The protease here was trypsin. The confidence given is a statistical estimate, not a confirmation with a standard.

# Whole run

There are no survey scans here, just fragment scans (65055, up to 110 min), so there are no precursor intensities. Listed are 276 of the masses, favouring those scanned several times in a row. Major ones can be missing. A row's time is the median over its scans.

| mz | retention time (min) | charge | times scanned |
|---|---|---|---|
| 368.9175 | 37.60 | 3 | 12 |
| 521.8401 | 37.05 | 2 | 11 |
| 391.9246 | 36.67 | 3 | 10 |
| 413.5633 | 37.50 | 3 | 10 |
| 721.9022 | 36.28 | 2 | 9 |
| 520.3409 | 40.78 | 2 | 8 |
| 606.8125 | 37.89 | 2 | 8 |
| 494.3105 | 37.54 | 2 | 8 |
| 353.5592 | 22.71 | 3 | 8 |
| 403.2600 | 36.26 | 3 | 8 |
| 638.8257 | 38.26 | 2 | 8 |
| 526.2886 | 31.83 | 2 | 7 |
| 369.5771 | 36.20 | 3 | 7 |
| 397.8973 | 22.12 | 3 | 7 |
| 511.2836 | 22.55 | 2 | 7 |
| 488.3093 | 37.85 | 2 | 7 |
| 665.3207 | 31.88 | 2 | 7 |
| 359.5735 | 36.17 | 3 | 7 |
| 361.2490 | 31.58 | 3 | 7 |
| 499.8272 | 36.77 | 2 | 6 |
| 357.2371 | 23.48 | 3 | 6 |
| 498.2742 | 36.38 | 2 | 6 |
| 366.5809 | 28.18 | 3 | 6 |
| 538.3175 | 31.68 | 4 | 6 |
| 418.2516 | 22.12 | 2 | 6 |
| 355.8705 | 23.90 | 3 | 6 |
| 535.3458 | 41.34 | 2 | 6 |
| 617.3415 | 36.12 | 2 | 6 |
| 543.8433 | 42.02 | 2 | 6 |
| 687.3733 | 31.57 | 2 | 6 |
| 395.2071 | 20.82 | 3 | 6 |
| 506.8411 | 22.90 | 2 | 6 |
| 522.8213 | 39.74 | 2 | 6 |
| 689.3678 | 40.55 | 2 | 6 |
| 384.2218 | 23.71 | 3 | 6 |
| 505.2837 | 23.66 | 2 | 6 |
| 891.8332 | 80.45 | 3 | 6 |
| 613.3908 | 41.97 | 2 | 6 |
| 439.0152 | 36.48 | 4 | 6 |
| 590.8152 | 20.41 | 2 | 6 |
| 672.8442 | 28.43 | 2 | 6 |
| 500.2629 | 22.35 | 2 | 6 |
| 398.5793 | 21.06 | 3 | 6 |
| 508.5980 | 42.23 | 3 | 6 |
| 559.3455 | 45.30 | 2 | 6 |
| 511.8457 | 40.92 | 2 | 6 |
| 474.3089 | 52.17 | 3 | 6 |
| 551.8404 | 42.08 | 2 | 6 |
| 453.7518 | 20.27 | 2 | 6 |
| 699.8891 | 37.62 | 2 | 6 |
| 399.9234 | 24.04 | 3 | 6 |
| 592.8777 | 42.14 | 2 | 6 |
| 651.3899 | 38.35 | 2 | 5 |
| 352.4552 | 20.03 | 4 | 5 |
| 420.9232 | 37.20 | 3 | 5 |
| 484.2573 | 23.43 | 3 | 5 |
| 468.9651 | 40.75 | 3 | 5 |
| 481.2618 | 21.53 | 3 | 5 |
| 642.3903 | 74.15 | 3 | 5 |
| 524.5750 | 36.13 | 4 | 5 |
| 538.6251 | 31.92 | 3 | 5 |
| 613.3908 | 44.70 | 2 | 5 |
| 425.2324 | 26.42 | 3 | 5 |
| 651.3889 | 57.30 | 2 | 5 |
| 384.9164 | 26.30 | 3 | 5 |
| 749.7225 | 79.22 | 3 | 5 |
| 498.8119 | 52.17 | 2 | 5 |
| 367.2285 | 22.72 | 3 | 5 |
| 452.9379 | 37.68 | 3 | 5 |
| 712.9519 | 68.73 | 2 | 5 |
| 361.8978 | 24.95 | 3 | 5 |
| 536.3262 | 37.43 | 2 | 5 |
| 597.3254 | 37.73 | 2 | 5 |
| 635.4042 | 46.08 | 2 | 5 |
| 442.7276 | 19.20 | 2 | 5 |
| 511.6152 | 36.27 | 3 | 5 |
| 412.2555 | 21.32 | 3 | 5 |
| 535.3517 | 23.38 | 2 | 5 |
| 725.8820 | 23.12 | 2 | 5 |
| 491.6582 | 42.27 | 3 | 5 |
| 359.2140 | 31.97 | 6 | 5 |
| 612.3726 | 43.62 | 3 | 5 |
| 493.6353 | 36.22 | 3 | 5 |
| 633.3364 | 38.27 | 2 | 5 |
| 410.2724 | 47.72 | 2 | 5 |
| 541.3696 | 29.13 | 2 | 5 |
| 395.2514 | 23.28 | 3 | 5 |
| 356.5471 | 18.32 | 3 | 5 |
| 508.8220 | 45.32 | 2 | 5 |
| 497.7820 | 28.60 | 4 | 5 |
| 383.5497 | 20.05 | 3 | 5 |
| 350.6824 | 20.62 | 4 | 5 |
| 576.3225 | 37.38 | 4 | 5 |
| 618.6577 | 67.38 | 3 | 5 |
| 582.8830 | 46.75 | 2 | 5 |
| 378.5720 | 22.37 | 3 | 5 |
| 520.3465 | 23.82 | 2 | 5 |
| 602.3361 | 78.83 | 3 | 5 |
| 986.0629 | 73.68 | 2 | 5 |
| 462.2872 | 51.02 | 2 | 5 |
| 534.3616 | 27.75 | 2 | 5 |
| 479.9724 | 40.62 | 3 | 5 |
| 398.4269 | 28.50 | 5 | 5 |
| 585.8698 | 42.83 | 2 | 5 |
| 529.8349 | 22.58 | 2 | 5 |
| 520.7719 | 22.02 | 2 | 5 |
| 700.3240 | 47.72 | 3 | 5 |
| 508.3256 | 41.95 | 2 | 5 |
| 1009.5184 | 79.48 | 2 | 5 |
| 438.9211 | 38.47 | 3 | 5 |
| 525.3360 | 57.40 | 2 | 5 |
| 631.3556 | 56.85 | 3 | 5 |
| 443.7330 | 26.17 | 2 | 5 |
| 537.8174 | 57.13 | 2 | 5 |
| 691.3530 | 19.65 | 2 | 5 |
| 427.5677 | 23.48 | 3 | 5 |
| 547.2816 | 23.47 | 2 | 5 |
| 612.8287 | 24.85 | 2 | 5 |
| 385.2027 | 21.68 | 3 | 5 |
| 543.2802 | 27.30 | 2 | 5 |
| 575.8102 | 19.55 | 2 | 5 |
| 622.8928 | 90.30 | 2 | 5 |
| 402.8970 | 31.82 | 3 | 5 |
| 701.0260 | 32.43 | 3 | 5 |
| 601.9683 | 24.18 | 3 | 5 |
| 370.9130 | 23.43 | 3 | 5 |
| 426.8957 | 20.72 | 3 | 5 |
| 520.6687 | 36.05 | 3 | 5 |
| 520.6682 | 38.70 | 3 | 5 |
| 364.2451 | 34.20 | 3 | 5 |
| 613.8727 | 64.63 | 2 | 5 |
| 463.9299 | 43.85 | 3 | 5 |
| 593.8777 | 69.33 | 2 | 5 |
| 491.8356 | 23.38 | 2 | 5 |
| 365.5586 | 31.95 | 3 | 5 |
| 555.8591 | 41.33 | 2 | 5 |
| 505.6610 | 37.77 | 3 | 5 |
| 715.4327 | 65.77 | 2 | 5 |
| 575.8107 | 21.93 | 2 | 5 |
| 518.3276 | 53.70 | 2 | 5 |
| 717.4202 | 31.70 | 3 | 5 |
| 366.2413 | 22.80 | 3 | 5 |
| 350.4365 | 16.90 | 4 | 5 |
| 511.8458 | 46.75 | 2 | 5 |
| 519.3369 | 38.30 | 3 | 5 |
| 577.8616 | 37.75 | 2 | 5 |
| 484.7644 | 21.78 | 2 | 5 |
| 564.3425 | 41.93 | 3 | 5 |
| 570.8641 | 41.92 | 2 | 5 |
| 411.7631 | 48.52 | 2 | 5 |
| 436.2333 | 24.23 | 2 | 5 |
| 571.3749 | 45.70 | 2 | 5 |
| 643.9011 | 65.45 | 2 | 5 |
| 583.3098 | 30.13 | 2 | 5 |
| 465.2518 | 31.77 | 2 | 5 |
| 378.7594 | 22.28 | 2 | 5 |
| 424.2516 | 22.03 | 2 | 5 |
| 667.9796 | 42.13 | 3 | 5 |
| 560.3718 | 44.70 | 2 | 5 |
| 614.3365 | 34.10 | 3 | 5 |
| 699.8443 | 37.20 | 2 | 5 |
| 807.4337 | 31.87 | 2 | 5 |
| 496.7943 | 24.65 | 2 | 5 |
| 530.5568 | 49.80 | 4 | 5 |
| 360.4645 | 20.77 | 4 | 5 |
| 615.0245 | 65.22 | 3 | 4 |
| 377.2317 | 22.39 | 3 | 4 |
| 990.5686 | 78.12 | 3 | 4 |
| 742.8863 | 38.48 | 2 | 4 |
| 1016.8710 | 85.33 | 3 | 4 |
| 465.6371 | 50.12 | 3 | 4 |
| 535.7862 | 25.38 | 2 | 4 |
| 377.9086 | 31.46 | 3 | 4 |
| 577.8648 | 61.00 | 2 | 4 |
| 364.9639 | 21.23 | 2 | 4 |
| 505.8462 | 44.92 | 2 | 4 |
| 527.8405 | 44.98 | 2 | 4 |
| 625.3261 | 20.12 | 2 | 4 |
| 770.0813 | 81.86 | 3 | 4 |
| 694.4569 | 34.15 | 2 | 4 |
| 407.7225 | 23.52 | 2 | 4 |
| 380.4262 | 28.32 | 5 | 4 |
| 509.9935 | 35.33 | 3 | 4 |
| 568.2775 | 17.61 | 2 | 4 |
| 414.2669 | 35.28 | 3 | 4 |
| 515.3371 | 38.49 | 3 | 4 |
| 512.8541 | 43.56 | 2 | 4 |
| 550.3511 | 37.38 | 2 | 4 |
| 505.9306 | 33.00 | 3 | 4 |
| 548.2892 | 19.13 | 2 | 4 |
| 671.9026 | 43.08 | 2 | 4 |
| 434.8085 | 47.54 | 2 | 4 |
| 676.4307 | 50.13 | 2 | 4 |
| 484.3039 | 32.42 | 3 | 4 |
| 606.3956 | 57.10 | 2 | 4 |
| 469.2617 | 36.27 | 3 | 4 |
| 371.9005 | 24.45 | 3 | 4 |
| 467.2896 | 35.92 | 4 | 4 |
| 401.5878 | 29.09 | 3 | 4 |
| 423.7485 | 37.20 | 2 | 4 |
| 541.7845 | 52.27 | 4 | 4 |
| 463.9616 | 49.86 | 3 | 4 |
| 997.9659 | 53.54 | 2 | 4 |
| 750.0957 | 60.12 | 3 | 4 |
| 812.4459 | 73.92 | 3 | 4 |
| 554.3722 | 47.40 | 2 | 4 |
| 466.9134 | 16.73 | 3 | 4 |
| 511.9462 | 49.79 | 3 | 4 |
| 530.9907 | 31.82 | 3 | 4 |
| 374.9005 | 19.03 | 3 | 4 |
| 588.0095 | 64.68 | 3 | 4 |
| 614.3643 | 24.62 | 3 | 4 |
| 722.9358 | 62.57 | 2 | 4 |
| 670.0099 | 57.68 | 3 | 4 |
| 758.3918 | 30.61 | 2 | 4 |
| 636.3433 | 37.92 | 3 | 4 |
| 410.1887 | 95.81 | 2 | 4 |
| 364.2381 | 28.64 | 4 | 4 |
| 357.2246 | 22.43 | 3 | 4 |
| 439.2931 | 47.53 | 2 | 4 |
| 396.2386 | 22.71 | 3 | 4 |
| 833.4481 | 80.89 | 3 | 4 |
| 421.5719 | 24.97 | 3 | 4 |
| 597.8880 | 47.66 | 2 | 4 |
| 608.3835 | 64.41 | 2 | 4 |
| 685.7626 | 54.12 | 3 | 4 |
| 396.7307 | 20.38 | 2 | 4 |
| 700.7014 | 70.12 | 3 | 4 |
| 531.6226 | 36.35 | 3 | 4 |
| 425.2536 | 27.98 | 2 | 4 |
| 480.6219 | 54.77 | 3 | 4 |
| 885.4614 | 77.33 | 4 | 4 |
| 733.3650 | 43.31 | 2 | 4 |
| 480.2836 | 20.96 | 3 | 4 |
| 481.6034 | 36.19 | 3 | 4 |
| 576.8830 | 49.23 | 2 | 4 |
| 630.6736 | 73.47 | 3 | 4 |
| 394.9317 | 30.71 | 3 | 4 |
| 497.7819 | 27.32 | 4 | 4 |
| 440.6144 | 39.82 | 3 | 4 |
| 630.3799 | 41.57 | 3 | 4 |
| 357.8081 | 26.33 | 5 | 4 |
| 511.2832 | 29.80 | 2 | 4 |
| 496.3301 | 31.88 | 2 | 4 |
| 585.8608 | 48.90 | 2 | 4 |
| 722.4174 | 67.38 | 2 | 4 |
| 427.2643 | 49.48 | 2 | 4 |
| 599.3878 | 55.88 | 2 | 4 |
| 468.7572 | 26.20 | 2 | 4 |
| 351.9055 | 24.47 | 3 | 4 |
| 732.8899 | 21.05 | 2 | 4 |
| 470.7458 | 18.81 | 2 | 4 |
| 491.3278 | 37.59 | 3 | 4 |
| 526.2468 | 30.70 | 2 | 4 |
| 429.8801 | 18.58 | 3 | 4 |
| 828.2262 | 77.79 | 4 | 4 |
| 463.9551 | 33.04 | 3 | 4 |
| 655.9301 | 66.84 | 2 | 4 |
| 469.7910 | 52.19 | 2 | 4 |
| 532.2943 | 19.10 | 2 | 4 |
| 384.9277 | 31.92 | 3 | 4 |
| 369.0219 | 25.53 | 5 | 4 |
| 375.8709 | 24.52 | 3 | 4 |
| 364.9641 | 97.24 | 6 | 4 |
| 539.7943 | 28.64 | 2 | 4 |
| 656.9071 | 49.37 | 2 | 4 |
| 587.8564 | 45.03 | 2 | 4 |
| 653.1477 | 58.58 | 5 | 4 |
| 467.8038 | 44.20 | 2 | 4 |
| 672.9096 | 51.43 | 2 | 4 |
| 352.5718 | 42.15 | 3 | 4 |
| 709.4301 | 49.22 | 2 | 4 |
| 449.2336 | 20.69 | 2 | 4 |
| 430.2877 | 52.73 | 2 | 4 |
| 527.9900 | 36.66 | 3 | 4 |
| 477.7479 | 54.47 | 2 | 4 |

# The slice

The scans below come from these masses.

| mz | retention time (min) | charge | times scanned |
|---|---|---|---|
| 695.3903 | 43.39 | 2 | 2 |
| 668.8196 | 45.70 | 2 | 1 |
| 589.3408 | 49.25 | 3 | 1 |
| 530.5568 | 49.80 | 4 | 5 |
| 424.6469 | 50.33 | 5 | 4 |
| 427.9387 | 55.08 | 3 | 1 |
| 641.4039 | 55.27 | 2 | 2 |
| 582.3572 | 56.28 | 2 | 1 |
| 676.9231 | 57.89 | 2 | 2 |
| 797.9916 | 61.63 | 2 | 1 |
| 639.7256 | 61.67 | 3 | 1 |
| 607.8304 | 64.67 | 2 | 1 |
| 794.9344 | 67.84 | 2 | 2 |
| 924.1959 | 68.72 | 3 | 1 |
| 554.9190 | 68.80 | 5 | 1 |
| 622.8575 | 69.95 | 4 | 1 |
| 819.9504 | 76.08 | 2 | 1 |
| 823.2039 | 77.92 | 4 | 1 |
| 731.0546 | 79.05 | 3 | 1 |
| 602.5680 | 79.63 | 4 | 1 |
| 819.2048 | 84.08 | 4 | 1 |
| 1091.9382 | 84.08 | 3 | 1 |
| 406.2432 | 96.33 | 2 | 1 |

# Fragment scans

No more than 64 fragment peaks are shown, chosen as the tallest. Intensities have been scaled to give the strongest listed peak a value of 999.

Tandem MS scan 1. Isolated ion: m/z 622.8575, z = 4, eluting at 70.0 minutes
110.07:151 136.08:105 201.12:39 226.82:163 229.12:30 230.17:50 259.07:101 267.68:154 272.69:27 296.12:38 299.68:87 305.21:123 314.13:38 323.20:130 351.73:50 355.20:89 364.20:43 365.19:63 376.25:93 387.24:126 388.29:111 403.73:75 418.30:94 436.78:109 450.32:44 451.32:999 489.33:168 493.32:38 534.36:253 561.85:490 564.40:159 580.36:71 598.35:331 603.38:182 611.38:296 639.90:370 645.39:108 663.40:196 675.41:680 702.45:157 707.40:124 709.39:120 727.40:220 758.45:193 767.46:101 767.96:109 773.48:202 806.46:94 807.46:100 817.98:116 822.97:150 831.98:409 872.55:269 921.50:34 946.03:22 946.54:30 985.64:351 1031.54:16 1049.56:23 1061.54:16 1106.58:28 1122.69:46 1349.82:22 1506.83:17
Possible sequences:
1. [+304.2071]-LAGGVAVIHVGAPSEVEM[+15.9949]K[+304.2071] (prob. 0.99)
Ions assigned: y1 = 451.32; b12^2 = 675.41; b9^2 = 561.85; b15^2 = 831.98; b11^2 = 639.90; b8 = 985.64; y2 = 598.35; b10^2 = 611.38; b7 = 872.55; y2-64 = 534.36; y3 = 727.40; b6 = 773.48; y3-64 = 663.40; b14-18^2 = 758.45; b4 = 603.38; b2 = 489.33; b5 = 702.45; y2-64^2 = 267.68; imm(H) = 110.07; b15-18^2 = 822.97; intact tag = 305.21; y3-18 = 709.39; b14^2 iso1 = 767.96; b14^2 = 767.46; b1 = 418.30; y3-18^2 = 355.20; y2^2 = 299.68; internal-HVGA = 365.19; b9 = 1122.69; y3^2 = 364.20; internal-EV-28 = 201.12; internal-PSE-18 = 296.12; internal-PSE = 314.13; b17^2 iso1 = 946.54; internal-EV = 229.12; b12 = 1349.82; b17^2 = 946.03

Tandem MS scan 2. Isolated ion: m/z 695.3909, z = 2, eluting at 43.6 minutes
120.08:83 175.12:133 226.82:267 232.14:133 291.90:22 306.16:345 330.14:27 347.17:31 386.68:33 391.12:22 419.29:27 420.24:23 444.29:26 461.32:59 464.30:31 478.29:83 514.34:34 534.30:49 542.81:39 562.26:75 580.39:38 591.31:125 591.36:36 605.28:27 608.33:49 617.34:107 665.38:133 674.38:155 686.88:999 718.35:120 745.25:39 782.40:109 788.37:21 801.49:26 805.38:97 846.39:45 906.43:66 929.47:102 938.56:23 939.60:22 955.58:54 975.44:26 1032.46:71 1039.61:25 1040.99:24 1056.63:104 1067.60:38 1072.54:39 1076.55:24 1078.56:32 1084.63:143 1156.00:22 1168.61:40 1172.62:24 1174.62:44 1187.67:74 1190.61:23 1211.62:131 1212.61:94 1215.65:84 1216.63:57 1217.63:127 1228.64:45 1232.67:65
Possible sequences:
1. [+304.2071]-RFPLHEMR (prob. 0.98)
Ions assigned: prec-17^2 = 686.88; y2 = 306.16; b6 = 1084.63; y1 = 175.12; y6 = 782.40; a6 = 1056.63; y7 = 929.47; imm(F) = 120.08; b5^2 = 478.29; b1 = 461.32; b5 = 955.58; b6-17^2 = 534.30; b7^2 = 608.33; b6^2 = 542.81; a2 = 580.39; b6-17 = 1067.60; b2-17 = 591.36; b4-17 = 801.49; b5-17 = 938.56

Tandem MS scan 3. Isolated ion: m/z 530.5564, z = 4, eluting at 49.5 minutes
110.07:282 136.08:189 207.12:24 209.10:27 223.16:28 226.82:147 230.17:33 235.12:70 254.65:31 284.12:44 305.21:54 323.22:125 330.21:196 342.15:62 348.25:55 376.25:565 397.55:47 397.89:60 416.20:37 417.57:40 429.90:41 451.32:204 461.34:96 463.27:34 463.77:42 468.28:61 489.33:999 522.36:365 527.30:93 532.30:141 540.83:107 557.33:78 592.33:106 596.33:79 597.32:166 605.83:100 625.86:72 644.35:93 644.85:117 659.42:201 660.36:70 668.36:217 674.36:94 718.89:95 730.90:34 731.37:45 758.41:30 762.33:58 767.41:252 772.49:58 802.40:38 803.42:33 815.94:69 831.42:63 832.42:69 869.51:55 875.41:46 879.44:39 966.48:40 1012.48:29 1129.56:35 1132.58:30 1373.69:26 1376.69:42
Possible sequences:
1. [+304.2071]-ALPPGEHGFHIHAK[+304.2071] (prob. 0.99)
Ions assigned: b2 = 489.33; b1 = 376.25; y2 = 522.36; imm(H) = 110.07; y11^2 = 767.41; y1 = 451.32; y3 = 659.42; y3^2 = 330.21; b8^2 = 532.30; b9^2 = 605.83; a2 = 461.34; y10^2 = 718.89; b10^2 = 674.36; y7^2 = 557.33; y8^2 = 625.86; y12^2 = 815.94; internal-HGF = 342.15; y4 = 772.49; a1 = 348.25; b6 = 869.51; intact tag = 305.21; internal-PGE = 284.12; y8^3 = 417.57; b11^2 = 730.90; y11-18^2 = 758.41; internal-HA = 209.10

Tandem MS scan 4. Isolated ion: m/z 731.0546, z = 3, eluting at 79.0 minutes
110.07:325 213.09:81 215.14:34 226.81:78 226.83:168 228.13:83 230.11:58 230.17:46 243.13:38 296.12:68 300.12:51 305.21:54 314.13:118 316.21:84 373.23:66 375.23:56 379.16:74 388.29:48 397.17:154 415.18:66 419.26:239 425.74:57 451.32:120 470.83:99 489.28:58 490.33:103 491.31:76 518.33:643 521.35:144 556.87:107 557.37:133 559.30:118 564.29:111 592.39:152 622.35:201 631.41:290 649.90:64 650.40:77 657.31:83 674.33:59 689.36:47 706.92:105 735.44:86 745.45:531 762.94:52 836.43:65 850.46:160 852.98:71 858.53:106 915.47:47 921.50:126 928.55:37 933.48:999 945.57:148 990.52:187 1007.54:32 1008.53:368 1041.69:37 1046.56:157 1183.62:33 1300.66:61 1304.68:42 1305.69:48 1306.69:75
Possible sequences:
1. [+304.2071]-SVMIDASHLPFAQ[+0.9840]NISR (prob. 0.85)
2. [+304.2071]-SVMIDASHLPFAQN[+0.9840]ISR (prob. 0.10)
Too few site-determining ions to place the modification firmly.
Ions assigned under the best match: y8 = 933.48; b7 = 1008.53; imm(H) = 110.07; b3 = 622.35; b7-18 = 990.52; b5 = 850.46; y9 = 1046.56; b6 = 921.50; b8-18^2 = 564.29; b4 = 735.44; b2 = 491.31; y7 = 836.43; y4 = 489.28; y3 = 375.23; intact tag = 305.21; y6 = 689.36; y8-18 = 915.47; y10 = 1183.62

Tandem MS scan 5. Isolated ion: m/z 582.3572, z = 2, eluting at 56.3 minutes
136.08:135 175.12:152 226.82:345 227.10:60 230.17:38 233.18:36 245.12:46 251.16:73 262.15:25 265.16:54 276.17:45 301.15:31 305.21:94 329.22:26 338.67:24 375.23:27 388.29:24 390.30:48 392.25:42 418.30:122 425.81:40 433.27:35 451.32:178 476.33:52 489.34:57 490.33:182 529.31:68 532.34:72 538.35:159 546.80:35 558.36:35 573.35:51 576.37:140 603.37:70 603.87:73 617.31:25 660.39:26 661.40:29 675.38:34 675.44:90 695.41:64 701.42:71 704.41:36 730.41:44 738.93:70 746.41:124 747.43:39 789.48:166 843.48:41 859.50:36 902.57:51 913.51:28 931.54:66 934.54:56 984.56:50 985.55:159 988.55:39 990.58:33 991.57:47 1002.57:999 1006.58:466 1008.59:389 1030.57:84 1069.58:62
Possible sequences:
1. [+304.2071]-LASVNLSR (prob. 0.99)
Ions assigned: b5 = 789.48; y1 = 175.12; b3 = 576.37; y7 = 746.41; b1 = 418.30; intact tag = 305.21; b4 = 675.44; b2 = 489.34; prec-18^2 = 573.35; b6 = 902.57; a1 = 390.30; y2-17 = 245.12; b3-18 = 558.36; y6 = 675.38; y3 = 375.23; y2 = 262.15

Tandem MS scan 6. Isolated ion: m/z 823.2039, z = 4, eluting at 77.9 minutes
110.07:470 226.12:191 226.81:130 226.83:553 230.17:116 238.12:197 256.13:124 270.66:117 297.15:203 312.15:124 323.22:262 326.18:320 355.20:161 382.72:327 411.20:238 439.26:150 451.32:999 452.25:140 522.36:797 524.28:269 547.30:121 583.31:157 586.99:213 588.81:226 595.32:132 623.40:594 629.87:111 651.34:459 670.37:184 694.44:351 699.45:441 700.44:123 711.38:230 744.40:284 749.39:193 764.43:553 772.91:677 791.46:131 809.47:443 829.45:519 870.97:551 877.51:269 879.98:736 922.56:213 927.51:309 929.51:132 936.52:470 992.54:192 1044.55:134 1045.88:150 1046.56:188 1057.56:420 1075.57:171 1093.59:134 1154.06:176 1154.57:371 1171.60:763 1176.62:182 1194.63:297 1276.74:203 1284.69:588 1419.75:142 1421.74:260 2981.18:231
Possible sequences:
1. [+304.2071]-M[+15.9949]AQILDTTPQPAQNIAPSAVIDATAK[+304.2071] (prob. 0.99)
Ions assigned: y1 = 451.32; y2 = 522.36; y3 = 623.40; b4 = 764.43; b3 = 651.34; y5 = 809.47; y4 = 694.44; y16-17^2 = 927.51; b8 = 1194.63; internal-PAQNI = 524.28; b5 = 877.51; internal-PAQN = 411.20; y6 = 922.56; internal-QPA = 297.15; y10 = 1276.74; internal-APS-18 = 238.12; b6 = 992.54; b8-18 = 1176.62; b7-18 = 1075.57; internal-PSAV = 355.20; internal-PSAVID = 583.31; b10 = 1419.75; b1 = 452.25; b7 = 1093.59; internal-PAQNIA = 595.32; y5-18 = 791.46; internal-APS = 256.13; y10-18^2 = 629.87

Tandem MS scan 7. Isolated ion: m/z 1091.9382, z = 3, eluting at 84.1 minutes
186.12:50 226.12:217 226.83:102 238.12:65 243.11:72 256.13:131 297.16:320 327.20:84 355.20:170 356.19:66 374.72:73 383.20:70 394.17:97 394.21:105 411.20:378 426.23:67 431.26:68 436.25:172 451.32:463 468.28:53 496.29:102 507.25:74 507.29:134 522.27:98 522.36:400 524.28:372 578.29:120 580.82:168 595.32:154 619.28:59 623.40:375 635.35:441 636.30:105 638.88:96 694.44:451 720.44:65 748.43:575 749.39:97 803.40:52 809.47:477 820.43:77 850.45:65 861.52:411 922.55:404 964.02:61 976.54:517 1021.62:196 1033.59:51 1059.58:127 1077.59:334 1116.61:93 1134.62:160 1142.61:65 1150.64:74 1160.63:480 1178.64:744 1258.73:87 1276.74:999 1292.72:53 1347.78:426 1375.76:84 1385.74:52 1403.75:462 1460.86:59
Compared with scan 6, this peptide measures about 15.99 Da lighter. Recurring here: that scan's y1, y2, y3, y4, y5, y6 and y10. Shifted by that mass: that scan's b1 to 436.25, b3 to 635.35, b4 to 748.43, b5 to 861.52, b6 to 976.54.
Possible sequences:
1. [+304.2071]-MAQILDTTPQPAQNIAPSAVIDATAK[+304.2071] (prob. 0.99)
Ions assigned: y10 = 1276.74; b8 = 1178.64; b4 = 748.43; b6 = 976.54; b8-18 = 1160.63; y5 = 809.47; y1 = 451.32; b10 = 1403.75; y4 = 694.44; b3 = 635.35; y11 = 1347.78; b5 = 861.52; y6 = 922.55; y2 = 522.36; internal-PAQN = 411.20; y3 = 623.40; internal-PAQNI = 524.28; b7 = 1077.59; internal-QPA = 297.16; internal-PQ = 226.12; y7 = 1021.62; b1 = 436.25; internal-PSAV = 355.20; internal-PAQNIA = 595.32; b2 = 507.29; internal-APS = 256.13; b7-18 = 1059.58; internal-PQPA = 394.21; internal-PQPAQ = 522.27; y10^2 = 638.88; y10-18 = 1258.73; y24-17^2 = 1375.76; a8 = 1150.64; internal-QN = 243.11; internal-QNI = 356.19; internal-APS-18 = 238.12; a4 = 720.44; y12 = 1460.86; internal-PSAVI = 468.28; b10-18 = 1385.74

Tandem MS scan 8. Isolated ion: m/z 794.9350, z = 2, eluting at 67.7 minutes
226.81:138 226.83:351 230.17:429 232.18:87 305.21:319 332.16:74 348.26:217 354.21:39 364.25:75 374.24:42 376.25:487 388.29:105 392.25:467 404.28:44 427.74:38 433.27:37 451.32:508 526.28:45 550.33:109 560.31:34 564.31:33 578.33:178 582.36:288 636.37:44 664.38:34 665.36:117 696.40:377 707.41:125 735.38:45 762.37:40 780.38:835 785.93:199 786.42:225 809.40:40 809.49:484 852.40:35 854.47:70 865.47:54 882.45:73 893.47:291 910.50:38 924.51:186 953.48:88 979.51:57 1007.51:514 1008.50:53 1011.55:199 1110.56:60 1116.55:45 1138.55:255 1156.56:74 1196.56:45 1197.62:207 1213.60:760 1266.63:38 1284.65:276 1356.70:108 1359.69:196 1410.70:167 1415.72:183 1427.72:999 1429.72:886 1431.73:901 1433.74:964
Possible sequences:
1. [+304.2071]-SWSDLNMK[+304.2071] (prob. 0.99)
Ions assigned: b4 = 780.38; b6 = 1007.51; y1 = 451.32; y4 = 809.49; b1 = 392.25; y3 = 696.40; intact tag = 305.21; b5 = 893.47; y2 = 582.36; b7 = 1138.55; prec-17^2 = 786.42; y7 = 1197.62; prec-18^2 = 785.93; y6 = 1011.55; y5 = 924.51; b2 = 578.33; b3 = 665.36; a2 = 550.33; a1 = 364.25; a7 = 1110.56; a6 = 979.51; a5 = 865.47; b4-18 = 762.37; b2-18 = 560.31

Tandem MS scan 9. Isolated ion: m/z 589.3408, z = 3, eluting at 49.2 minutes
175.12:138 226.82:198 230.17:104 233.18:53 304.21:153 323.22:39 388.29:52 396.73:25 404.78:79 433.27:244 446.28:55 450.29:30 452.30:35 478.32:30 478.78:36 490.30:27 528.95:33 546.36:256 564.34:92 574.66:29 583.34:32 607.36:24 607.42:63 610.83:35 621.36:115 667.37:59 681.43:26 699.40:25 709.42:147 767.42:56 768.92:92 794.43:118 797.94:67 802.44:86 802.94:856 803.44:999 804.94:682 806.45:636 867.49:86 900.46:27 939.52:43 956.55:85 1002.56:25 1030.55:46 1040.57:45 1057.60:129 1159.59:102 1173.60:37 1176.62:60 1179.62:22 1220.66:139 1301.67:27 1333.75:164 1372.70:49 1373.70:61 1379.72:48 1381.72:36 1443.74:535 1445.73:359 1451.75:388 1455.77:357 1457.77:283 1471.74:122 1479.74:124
Possible sequences:
1. [+304.2071]-QLYTGYEK[+304.2071]R (prob. 0.99)
Ions assigned: b2 = 546.36; b1 = 433.27; y8 = 1333.75; y2^2 = 304.21; b3 = 709.42; y7 = 1220.66; y1 = 175.12; y6 = 1057.60; b7 = 1159.59; b5 = 867.49; y5 = 956.55; y2 = 607.42; y8^2 = 667.37; b6 = 1030.55; y6-17 = 1040.57; y5-17 = 939.52; y5^2 = 478.78; y7^2 = 610.83; prec-18^3 = 583.34; a3 = 681.43

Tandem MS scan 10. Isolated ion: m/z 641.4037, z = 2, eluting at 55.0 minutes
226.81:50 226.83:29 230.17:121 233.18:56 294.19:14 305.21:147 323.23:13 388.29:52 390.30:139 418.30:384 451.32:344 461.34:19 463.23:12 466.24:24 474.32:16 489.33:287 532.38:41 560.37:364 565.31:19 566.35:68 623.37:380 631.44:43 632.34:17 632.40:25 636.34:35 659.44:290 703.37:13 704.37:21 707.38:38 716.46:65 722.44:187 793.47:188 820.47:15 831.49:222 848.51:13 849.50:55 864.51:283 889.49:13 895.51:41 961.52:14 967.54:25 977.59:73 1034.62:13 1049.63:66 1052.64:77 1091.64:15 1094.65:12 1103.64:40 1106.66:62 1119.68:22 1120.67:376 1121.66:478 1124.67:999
Possible sequences:
1. [+304.2071]-LAAVGDK[+304.2071] (prob. 0.99)
Ions assigned: b1 = 418.30; y3 = 623.37; b3 = 560.37; y1 = 451.32; b4 = 659.44; b2 = 489.33; y6 = 864.51; b6 = 831.49; y5 = 793.47; y4 = 722.44; intact tag = 305.21; a1 = 390.30; y2 = 566.35; b5 = 716.46; a4 = 631.44; a3 = 532.38; prec-18^2 = 632.40; a2 = 461.34

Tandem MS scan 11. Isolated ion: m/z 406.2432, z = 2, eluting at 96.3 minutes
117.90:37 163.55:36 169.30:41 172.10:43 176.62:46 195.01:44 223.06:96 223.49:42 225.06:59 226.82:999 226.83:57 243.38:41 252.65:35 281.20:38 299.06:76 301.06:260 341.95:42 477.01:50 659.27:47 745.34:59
Possible sequences: unidentified

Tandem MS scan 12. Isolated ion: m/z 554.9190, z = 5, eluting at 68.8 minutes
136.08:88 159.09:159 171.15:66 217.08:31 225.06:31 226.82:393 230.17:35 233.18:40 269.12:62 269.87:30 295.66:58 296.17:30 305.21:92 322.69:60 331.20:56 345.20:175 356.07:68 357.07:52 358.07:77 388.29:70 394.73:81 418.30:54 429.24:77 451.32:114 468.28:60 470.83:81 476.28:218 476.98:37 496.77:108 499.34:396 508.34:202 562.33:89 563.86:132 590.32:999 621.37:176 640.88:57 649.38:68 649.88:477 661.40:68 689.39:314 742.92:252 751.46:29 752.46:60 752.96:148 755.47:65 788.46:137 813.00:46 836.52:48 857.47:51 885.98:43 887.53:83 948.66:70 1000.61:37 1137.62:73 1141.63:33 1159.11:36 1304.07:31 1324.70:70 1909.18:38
Possible sequences:
1. [+304.2071]-GNNVVVLGTQWGDEGK[+304.2071]GK[+304.2071] (prob. 0.99)
Ions assigned: b3 = 590.32; y7^2 = 649.88; y4^2 = 499.34; b4 = 689.39; y8^2 = 742.92; b2 = 476.28; y2 = 508.34; y6^2 = 621.37; imm(W) = 159.09; b5 = 788.46; y5^2 = 563.86; y1 = 451.32; intact tag = 305.21; a3 = 562.33; b6 = 887.53; y3^2 = 470.83; a4 = 661.40; y7-18^2 = 640.88; y10^2 = 857.47; y11^2 = 885.98; b7 = 1000.61

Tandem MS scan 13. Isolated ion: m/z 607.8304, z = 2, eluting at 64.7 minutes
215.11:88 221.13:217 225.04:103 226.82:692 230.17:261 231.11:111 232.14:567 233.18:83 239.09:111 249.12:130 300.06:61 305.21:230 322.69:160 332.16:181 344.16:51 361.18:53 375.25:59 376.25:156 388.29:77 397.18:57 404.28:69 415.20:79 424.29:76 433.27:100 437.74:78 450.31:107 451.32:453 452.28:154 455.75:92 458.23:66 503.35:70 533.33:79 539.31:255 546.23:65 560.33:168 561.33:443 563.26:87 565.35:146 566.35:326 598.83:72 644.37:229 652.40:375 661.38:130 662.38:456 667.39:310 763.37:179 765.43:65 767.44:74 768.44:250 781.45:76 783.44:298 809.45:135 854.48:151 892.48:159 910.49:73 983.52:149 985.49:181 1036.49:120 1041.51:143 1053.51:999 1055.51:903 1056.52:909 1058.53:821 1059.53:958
Possible sequences:
1. [+304.2071]-FSIMAEGR (prob. 0.99)
Ions assigned: y2 = 232.14; b3 = 652.40; b4 = 783.44; b2 = 539.31; intact tag = 305.21; y7 = 763.37; b1 = 452.28; b5 = 854.48; b6 = 983.52; y2-17 = 215.11; y5 = 563.26; y4-17 = 415.20; a1 = 424.29; prec-18^2 = 598.83; b4-18 = 765.43; y5-17 = 546.23; y3 = 361.18; y3-17 = 344.16

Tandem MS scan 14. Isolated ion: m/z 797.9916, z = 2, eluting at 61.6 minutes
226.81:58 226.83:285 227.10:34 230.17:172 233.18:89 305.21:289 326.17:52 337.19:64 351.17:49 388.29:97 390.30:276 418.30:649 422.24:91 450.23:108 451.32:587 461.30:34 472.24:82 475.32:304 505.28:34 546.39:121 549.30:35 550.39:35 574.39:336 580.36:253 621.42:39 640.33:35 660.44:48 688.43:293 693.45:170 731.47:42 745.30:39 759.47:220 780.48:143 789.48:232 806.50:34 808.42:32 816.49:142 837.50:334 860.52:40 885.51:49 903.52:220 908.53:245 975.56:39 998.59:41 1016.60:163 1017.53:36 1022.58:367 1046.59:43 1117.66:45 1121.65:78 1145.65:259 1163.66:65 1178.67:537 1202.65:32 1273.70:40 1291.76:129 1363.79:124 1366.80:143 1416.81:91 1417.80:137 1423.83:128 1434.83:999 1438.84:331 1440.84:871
Possible sequences:
1. [+304.2071]-GVNTLANAVK[+304.2071] (prob. 0.85)
Ions assigned: y1 = 451.32; intact tag = 305.21; b5 = 789.48; y8-17 = 1117.66; b6 = 860.52; y3 = 621.42; y2 = 550.39; b2 = 461.30; y5 = 806.50

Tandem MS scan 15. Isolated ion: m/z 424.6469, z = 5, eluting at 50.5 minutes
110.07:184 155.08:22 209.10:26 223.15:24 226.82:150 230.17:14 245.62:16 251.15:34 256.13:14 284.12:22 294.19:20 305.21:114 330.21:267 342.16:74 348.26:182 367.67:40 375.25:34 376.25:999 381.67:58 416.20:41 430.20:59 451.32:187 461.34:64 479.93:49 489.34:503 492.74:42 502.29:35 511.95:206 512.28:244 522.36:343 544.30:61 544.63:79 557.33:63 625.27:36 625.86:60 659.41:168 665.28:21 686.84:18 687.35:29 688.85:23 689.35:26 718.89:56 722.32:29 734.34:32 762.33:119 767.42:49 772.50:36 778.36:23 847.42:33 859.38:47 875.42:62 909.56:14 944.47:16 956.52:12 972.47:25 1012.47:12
Same neutral mass as scan 3, at another charge. The peaks in common include that scan's y2, y3, y3^2, y4, y7^2, y8^2, y10^2 and y11^2.
Possible sequences:
1. [+304.2071]-ALPPGEHGFHIHAK[+304.2071] (prob. 0.99)
Ions assigned: b1 = 376.25; b2 = 489.34; y2 = 522.36; y3^2 = 330.21; y11^3 iso1 = 512.28; y11^3 = 511.95; y1 = 451.32; imm(H) = 110.07; a1 = 348.26; y3 = 659.41; intact tag = 305.21; y12^3 iso1 = 544.63; internal-HGF = 342.16; a2 = 461.34; y7^2 = 557.33; y12^3 = 544.30; y8^2 = 625.86; y10^2 = 718.89; y11^2 = 767.42; internal-PGEHGF = 625.27; y4 = 772.50; internal-HI = 251.15; internal-HA = 209.10; internal-HI-28 = 223.15; internal-PG = 155.08; internal-PGE = 284.12; y5 = 909.56

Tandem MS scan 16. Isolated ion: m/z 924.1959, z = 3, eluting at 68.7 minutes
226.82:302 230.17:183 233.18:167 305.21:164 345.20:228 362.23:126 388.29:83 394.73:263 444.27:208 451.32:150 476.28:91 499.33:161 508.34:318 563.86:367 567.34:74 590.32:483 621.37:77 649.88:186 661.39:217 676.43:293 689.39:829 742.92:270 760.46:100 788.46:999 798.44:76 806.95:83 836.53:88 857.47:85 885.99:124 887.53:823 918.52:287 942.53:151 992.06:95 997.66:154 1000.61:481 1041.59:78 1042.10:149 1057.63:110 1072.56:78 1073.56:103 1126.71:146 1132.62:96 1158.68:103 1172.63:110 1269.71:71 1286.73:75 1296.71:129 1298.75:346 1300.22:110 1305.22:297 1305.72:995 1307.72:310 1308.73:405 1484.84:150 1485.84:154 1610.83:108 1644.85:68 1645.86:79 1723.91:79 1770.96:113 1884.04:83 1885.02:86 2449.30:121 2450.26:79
Same neutral mass as scan 12, at another charge and at about the same time. Recurring here: scan 12's y2, y4^2, y5^2, y6^2, y7^2, y8^2, y10^2 and y11^2.
Possible sequences:
1. [+304.2071]-GNNVVVLGTQWGDEGK[+304.2071]GK[+304.2071] (prob. 0.99)
Ions assigned: b5 = 788.46; b4 = 689.39; b6 = 887.53; b3 = 590.32; b7 = 1000.61; y5^2 = 563.86; y7 = 1298.75; y2 = 508.34; prec-17^3 = 918.52; y8^2 = 742.92; a4 = 661.39; y7^2 = 649.88; intact tag = 305.21; y4^2 = 499.33; y8 iso1 = 1485.84; y4 = 997.66; y12^2 = 942.53; y1 = 451.32; y8 = 1484.84; y14^2 iso1 = 1042.10; y5 = 1126.71; b1 = 362.23; y11^2 = 885.99; y11 = 1770.96; b8 = 1057.63; b9 = 1158.68; a5 = 760.46; y13^2 = 992.06; b2 = 476.28; y10^2 = 857.47; y9^2 = 806.95; y12 = 1884.04; b13 iso1 = 1645.86; y14^2 = 1041.59; y6^2 = 621.37; y9-17^2 = 798.44; b10 = 1286.73; b10-17 = 1269.71; b13 = 1644.85

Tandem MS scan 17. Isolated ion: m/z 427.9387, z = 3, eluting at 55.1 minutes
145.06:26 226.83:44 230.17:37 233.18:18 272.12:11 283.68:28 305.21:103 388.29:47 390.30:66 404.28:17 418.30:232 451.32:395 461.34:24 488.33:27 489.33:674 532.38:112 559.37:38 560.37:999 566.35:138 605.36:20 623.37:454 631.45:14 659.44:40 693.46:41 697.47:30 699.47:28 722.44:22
The same neutral mass as scan 10, in a different charge state and at about the same time. The peaks in common include scan 10's b1, b2, b3, b4, y1, y2, y3 and y4.
Possible sequences:
1. [+304.2071]-LAAVGDK[+304.2071] (prob. 0.99)
Ions assigned: b3 = 560.37; b2 = 489.33; y3 = 623.37; y1 = 451.32; b1 = 418.30; y2 = 566.35; a3 = 532.38; intact tag = 305.21; a1 = 390.30; b4 = 659.44; y2^2 = 283.68; a2 = 461.34; y4 = 722.44; y3-18 = 605.36; a4 = 631.45; internal-VGD = 272.12

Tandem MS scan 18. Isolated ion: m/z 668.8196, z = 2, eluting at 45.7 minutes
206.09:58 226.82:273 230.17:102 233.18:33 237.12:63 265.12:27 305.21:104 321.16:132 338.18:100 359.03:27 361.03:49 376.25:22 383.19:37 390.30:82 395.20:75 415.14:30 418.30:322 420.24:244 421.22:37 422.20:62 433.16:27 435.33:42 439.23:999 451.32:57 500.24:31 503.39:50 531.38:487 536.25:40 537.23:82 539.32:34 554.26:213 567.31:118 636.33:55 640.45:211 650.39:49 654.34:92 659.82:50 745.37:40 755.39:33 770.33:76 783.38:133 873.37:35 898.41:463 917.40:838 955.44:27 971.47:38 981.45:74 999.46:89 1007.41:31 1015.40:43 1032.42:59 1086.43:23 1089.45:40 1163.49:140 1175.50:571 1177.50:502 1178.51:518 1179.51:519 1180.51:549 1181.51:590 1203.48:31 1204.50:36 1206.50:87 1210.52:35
Possible sequences:
1. [+304.2071]-DFSEDTYR (prob. 0.99)
Ions assigned: y3 = 439.23; y7 = 917.40; b5 = 898.41; b1 = 420.24; y4 = 554.26; b4 = 783.38; y2-17 = 321.16; b2 = 567.31; intact tag = 305.21; y2 = 338.18; b3 = 654.34; b6 = 999.46; y4-17 = 537.23; y6 = 770.33; b6-18 = 981.45; y3-17 = 422.20; b3-18 = 636.33; prec-18^2 = 659.82; y4-18 = 536.25; y3-18 = 421.22; a2 = 539.32

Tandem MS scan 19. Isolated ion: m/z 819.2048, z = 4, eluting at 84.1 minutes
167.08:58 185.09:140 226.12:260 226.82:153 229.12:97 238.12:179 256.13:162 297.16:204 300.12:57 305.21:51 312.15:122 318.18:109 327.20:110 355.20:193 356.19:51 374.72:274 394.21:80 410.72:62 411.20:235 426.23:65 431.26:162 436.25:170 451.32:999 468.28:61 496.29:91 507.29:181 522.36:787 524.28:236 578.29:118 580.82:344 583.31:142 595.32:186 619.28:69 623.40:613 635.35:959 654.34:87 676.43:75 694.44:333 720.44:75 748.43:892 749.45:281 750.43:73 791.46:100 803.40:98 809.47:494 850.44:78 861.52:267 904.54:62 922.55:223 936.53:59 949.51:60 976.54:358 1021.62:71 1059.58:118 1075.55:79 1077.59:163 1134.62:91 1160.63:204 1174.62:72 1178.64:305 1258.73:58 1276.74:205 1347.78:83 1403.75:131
Same neutral mass as scan 7, in a different charge state and at about the same time. The peaks in common include that scan's y2, y3, y4, y5, y6, y7, y10 and y11.
Possible sequences:
1. [+304.2071]-MAQILDTTPQPAQNIAPSAVIDATAK[+304.2071] (prob. 0.99)
Ions assigned: y1 = 451.32; b3 = 635.35; b4 = 748.43; y2 = 522.36; y3 = 623.40; y5 = 809.47; b6 = 976.54; y4 = 694.44; b8 = 1178.64; b5 = 861.52; internal-PQ = 226.12; internal-PAQNI = 524.28; internal-PAQN = 411.20; y6 = 922.55; y10 = 1276.74; b8-18 = 1160.63; internal-QPA = 297.16; internal-PSAV = 355.20; internal-PAQNIA = 595.32; b2 = 507.29; internal-APS-18 = 238.12; b1 = 436.25; b7 = 1077.59; internal-APS = 256.13; internal-PSAVID = 583.31; internal-PS = 185.09; b10 = 1403.75; b7-18 = 1059.58; y5-18 = 791.46; internal-LD = 229.12; y11 = 1347.78; internal-PQPA = 394.21; y4-18 = 676.43; a4 = 720.44; y7 = 1021.62; y6-18 = 904.54; internal-PSAVI = 468.28; internal-PS-18 = 167.08; y10-18 = 1258.73; intact tag = 305.21; internal-QNI = 356.19

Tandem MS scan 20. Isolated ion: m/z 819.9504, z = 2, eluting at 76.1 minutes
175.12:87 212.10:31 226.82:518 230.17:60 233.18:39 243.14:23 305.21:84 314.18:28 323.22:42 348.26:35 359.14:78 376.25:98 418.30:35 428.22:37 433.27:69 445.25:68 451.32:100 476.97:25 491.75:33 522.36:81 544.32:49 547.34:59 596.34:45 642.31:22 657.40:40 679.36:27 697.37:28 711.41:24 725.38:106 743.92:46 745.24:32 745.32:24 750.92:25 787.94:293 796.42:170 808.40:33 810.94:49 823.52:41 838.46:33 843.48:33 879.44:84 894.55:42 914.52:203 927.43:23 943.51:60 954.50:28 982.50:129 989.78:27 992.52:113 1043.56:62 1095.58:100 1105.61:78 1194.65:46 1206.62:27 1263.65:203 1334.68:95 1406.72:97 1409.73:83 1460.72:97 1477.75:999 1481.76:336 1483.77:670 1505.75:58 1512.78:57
Possible sequences:
1. [+304.2071]-AGYEAWLVGGGVR (prob. 0.99)
Ions assigned: y12 = 1263.65; y9 = 914.52; b5 = 796.42; b6 = 982.50; b4 = 725.38; b7 = 1095.58; b1 = 376.25; y1 = 175.12; intact tag = 305.21; b2 = 433.27; y5 = 445.25; y10 = 1043.56; y6 = 544.32; prec-18^2 = 810.94; b8 = 1194.65; b3 = 596.34; y7 = 657.40; y5-17 = 428.22; a1 = 348.26; y8 = 843.48; y3-17 = 314.18; a6 = 954.50; y11 = 1206.62

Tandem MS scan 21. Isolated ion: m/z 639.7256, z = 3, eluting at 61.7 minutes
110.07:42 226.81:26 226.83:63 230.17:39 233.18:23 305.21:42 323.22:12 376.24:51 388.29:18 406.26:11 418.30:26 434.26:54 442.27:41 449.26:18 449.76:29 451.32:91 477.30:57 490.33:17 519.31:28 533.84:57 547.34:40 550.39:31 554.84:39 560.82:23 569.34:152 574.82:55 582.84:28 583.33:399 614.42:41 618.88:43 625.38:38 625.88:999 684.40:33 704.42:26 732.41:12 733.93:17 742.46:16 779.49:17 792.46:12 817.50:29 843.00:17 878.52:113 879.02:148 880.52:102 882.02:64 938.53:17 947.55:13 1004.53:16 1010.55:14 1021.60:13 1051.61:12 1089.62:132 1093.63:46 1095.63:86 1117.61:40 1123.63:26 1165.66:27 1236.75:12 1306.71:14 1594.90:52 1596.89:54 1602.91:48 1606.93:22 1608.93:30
Possible sequences:
1. [+304.2071]-EK[+304.2071]LEQMVK[+304.2071] (prob. 0.90)
Ions assigned: y1 = 451.32; b1 = 434.26; b5^2 = 618.88; intact tag = 305.21; b4^2 = 554.84; b6^2 = 684.40; y2 = 550.39; y5 = 938.53; b7^2 = 733.93; b3^2 = 490.33; y7^2 = 742.46; b5 = 1236.75; y4-17 = 792.46; y6 = 1051.61; a1 = 406.26

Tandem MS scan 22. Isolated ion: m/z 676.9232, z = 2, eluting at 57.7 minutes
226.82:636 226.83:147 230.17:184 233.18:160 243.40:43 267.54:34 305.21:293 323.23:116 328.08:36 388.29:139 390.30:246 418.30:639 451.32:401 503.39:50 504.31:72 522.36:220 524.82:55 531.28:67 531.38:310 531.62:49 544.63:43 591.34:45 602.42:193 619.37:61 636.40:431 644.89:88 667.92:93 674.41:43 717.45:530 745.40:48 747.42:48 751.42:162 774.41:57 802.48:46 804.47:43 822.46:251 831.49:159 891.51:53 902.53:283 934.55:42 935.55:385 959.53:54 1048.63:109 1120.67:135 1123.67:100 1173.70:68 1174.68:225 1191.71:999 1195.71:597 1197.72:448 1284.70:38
Possible sequences:
1. [+304.2071]-LLADNAK[+304.2071] (prob. 0.99)
Ions assigned: b1 = 418.30; b4 = 717.45; y3 = 636.40; y1 = 451.32; y6 = 935.55; b2 = 531.38; intact tag = 305.21; b6 = 902.53; y5 = 822.46; a1 = 390.30; y2 = 522.36; b3 = 602.42; y4 = 751.42; b5 = 831.49; prec-18^2 = 667.92; y3-17 = 619.37; a2 = 503.39

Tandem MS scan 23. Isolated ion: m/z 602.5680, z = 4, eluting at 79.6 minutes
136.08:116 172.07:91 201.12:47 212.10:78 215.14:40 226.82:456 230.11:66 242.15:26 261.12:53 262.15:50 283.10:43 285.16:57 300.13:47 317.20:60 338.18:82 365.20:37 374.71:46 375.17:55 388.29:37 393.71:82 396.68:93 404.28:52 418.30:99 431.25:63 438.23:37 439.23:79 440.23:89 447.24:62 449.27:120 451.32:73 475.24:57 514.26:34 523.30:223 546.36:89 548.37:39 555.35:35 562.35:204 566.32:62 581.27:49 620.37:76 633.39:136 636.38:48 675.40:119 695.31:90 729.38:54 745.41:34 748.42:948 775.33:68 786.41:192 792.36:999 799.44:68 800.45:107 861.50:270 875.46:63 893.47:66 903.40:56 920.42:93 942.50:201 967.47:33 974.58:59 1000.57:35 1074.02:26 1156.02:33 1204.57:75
Possible sequences:
1. [+304.2071]-GSLADILTQGNLQPNNEYR (prob. 0.99)
Ions assigned: y6 = 792.36; b5 = 748.42; b6 = 861.50; b3 = 562.35; b4 = 633.39; b2 = 449.27; imm(Y) = 136.08; y6^2 = 396.68; y7 = 920.42; internal-GN = 172.07; y5 = 695.31; y2 = 338.18; internal-PN = 212.10; y10 = 1204.57; y6-17 = 775.33; internal-TQ = 230.11; b2-18 = 431.25; b7 = 974.58; internal-GNL = 285.16; y7-17 = 903.40; y4 = 581.27; internal-QGN = 300.13; internal-SL = 201.12; internal-LT = 215.14; internal-LQ = 242.15
Probably mixed in: [+304.2071]-IQEMSIYIPPGPR/3 at m/z 602.34, with y5 = 523.30; b2 = 546.36; y6 = 636.38; b3 = 675.40; y7 = 799.44; b5 = 893.47

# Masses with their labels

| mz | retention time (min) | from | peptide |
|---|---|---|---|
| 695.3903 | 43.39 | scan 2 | [+304.2071]-RFPLHEMR |
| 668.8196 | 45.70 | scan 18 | [+304.2071]-DFSEDTYR |
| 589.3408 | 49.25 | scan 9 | [+304.2071]-QLYTGYEK[+304.2071]R |
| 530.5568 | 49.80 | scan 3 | [+304.2071]-ALPPGEHGFHIHAK[+304.2071] |
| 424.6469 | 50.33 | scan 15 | [+304.2071]-ALPPGEHGFHIHAK[+304.2071] |
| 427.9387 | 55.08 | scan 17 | [+304.2071]-LAAVGDK[+304.2071] |
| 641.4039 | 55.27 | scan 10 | [+304.2071]-LAAVGDK[+304.2071] |
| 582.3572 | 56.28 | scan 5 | [+304.2071]-LASVNLSR |
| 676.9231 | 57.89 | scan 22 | [+304.2071]-LLADNAK[+304.2071] |
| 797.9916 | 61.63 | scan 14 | [+304.2071]-GVNTLANAVK[+304.2071] |
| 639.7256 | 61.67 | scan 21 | [+304.2071]-EK[+304.2071]LEQMVK[+304.2071] |
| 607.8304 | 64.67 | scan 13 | [+304.2071]-FSIMAEGR |
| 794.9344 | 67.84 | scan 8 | [+304.2071]-SWSDLNMK[+304.2071] |
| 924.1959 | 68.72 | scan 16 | [+304.2071]-GNNVVVLGTQWGDEGK[+304.2071]GK[+304.2071] |
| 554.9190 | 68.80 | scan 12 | [+304.2071]-GNNVVVLGTQWGDEGK[+304.2071]GK[+304.2071] |
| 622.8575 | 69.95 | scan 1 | [+304.2071]-LAGGVAVIHVGAPSEVEM[+15.9949]K[+304.2071] |
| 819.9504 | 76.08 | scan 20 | [+304.2071]-AGYEAWLVGGGVR |
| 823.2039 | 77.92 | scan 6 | [+304.2071]-M[+15.9949]AQILDTTPQPAQNIAPSAVIDATAK[+304.2071] |
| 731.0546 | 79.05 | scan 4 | [+304.2071]-SVMIDASHLPFAQ[+0.9840]NISR (site uncertain) |
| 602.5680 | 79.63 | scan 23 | [+304.2071]-GSLADILTQGNLQPNNEYR |
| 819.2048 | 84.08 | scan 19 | [+304.2071]-MAQILDTTPQPAQNIAPSAVIDATAK[+304.2071] |
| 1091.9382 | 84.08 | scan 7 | [+304.2071]-MAQILDTTPQPAQNIAPSAVIDATAK[+304.2071] |
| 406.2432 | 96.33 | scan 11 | unassigned |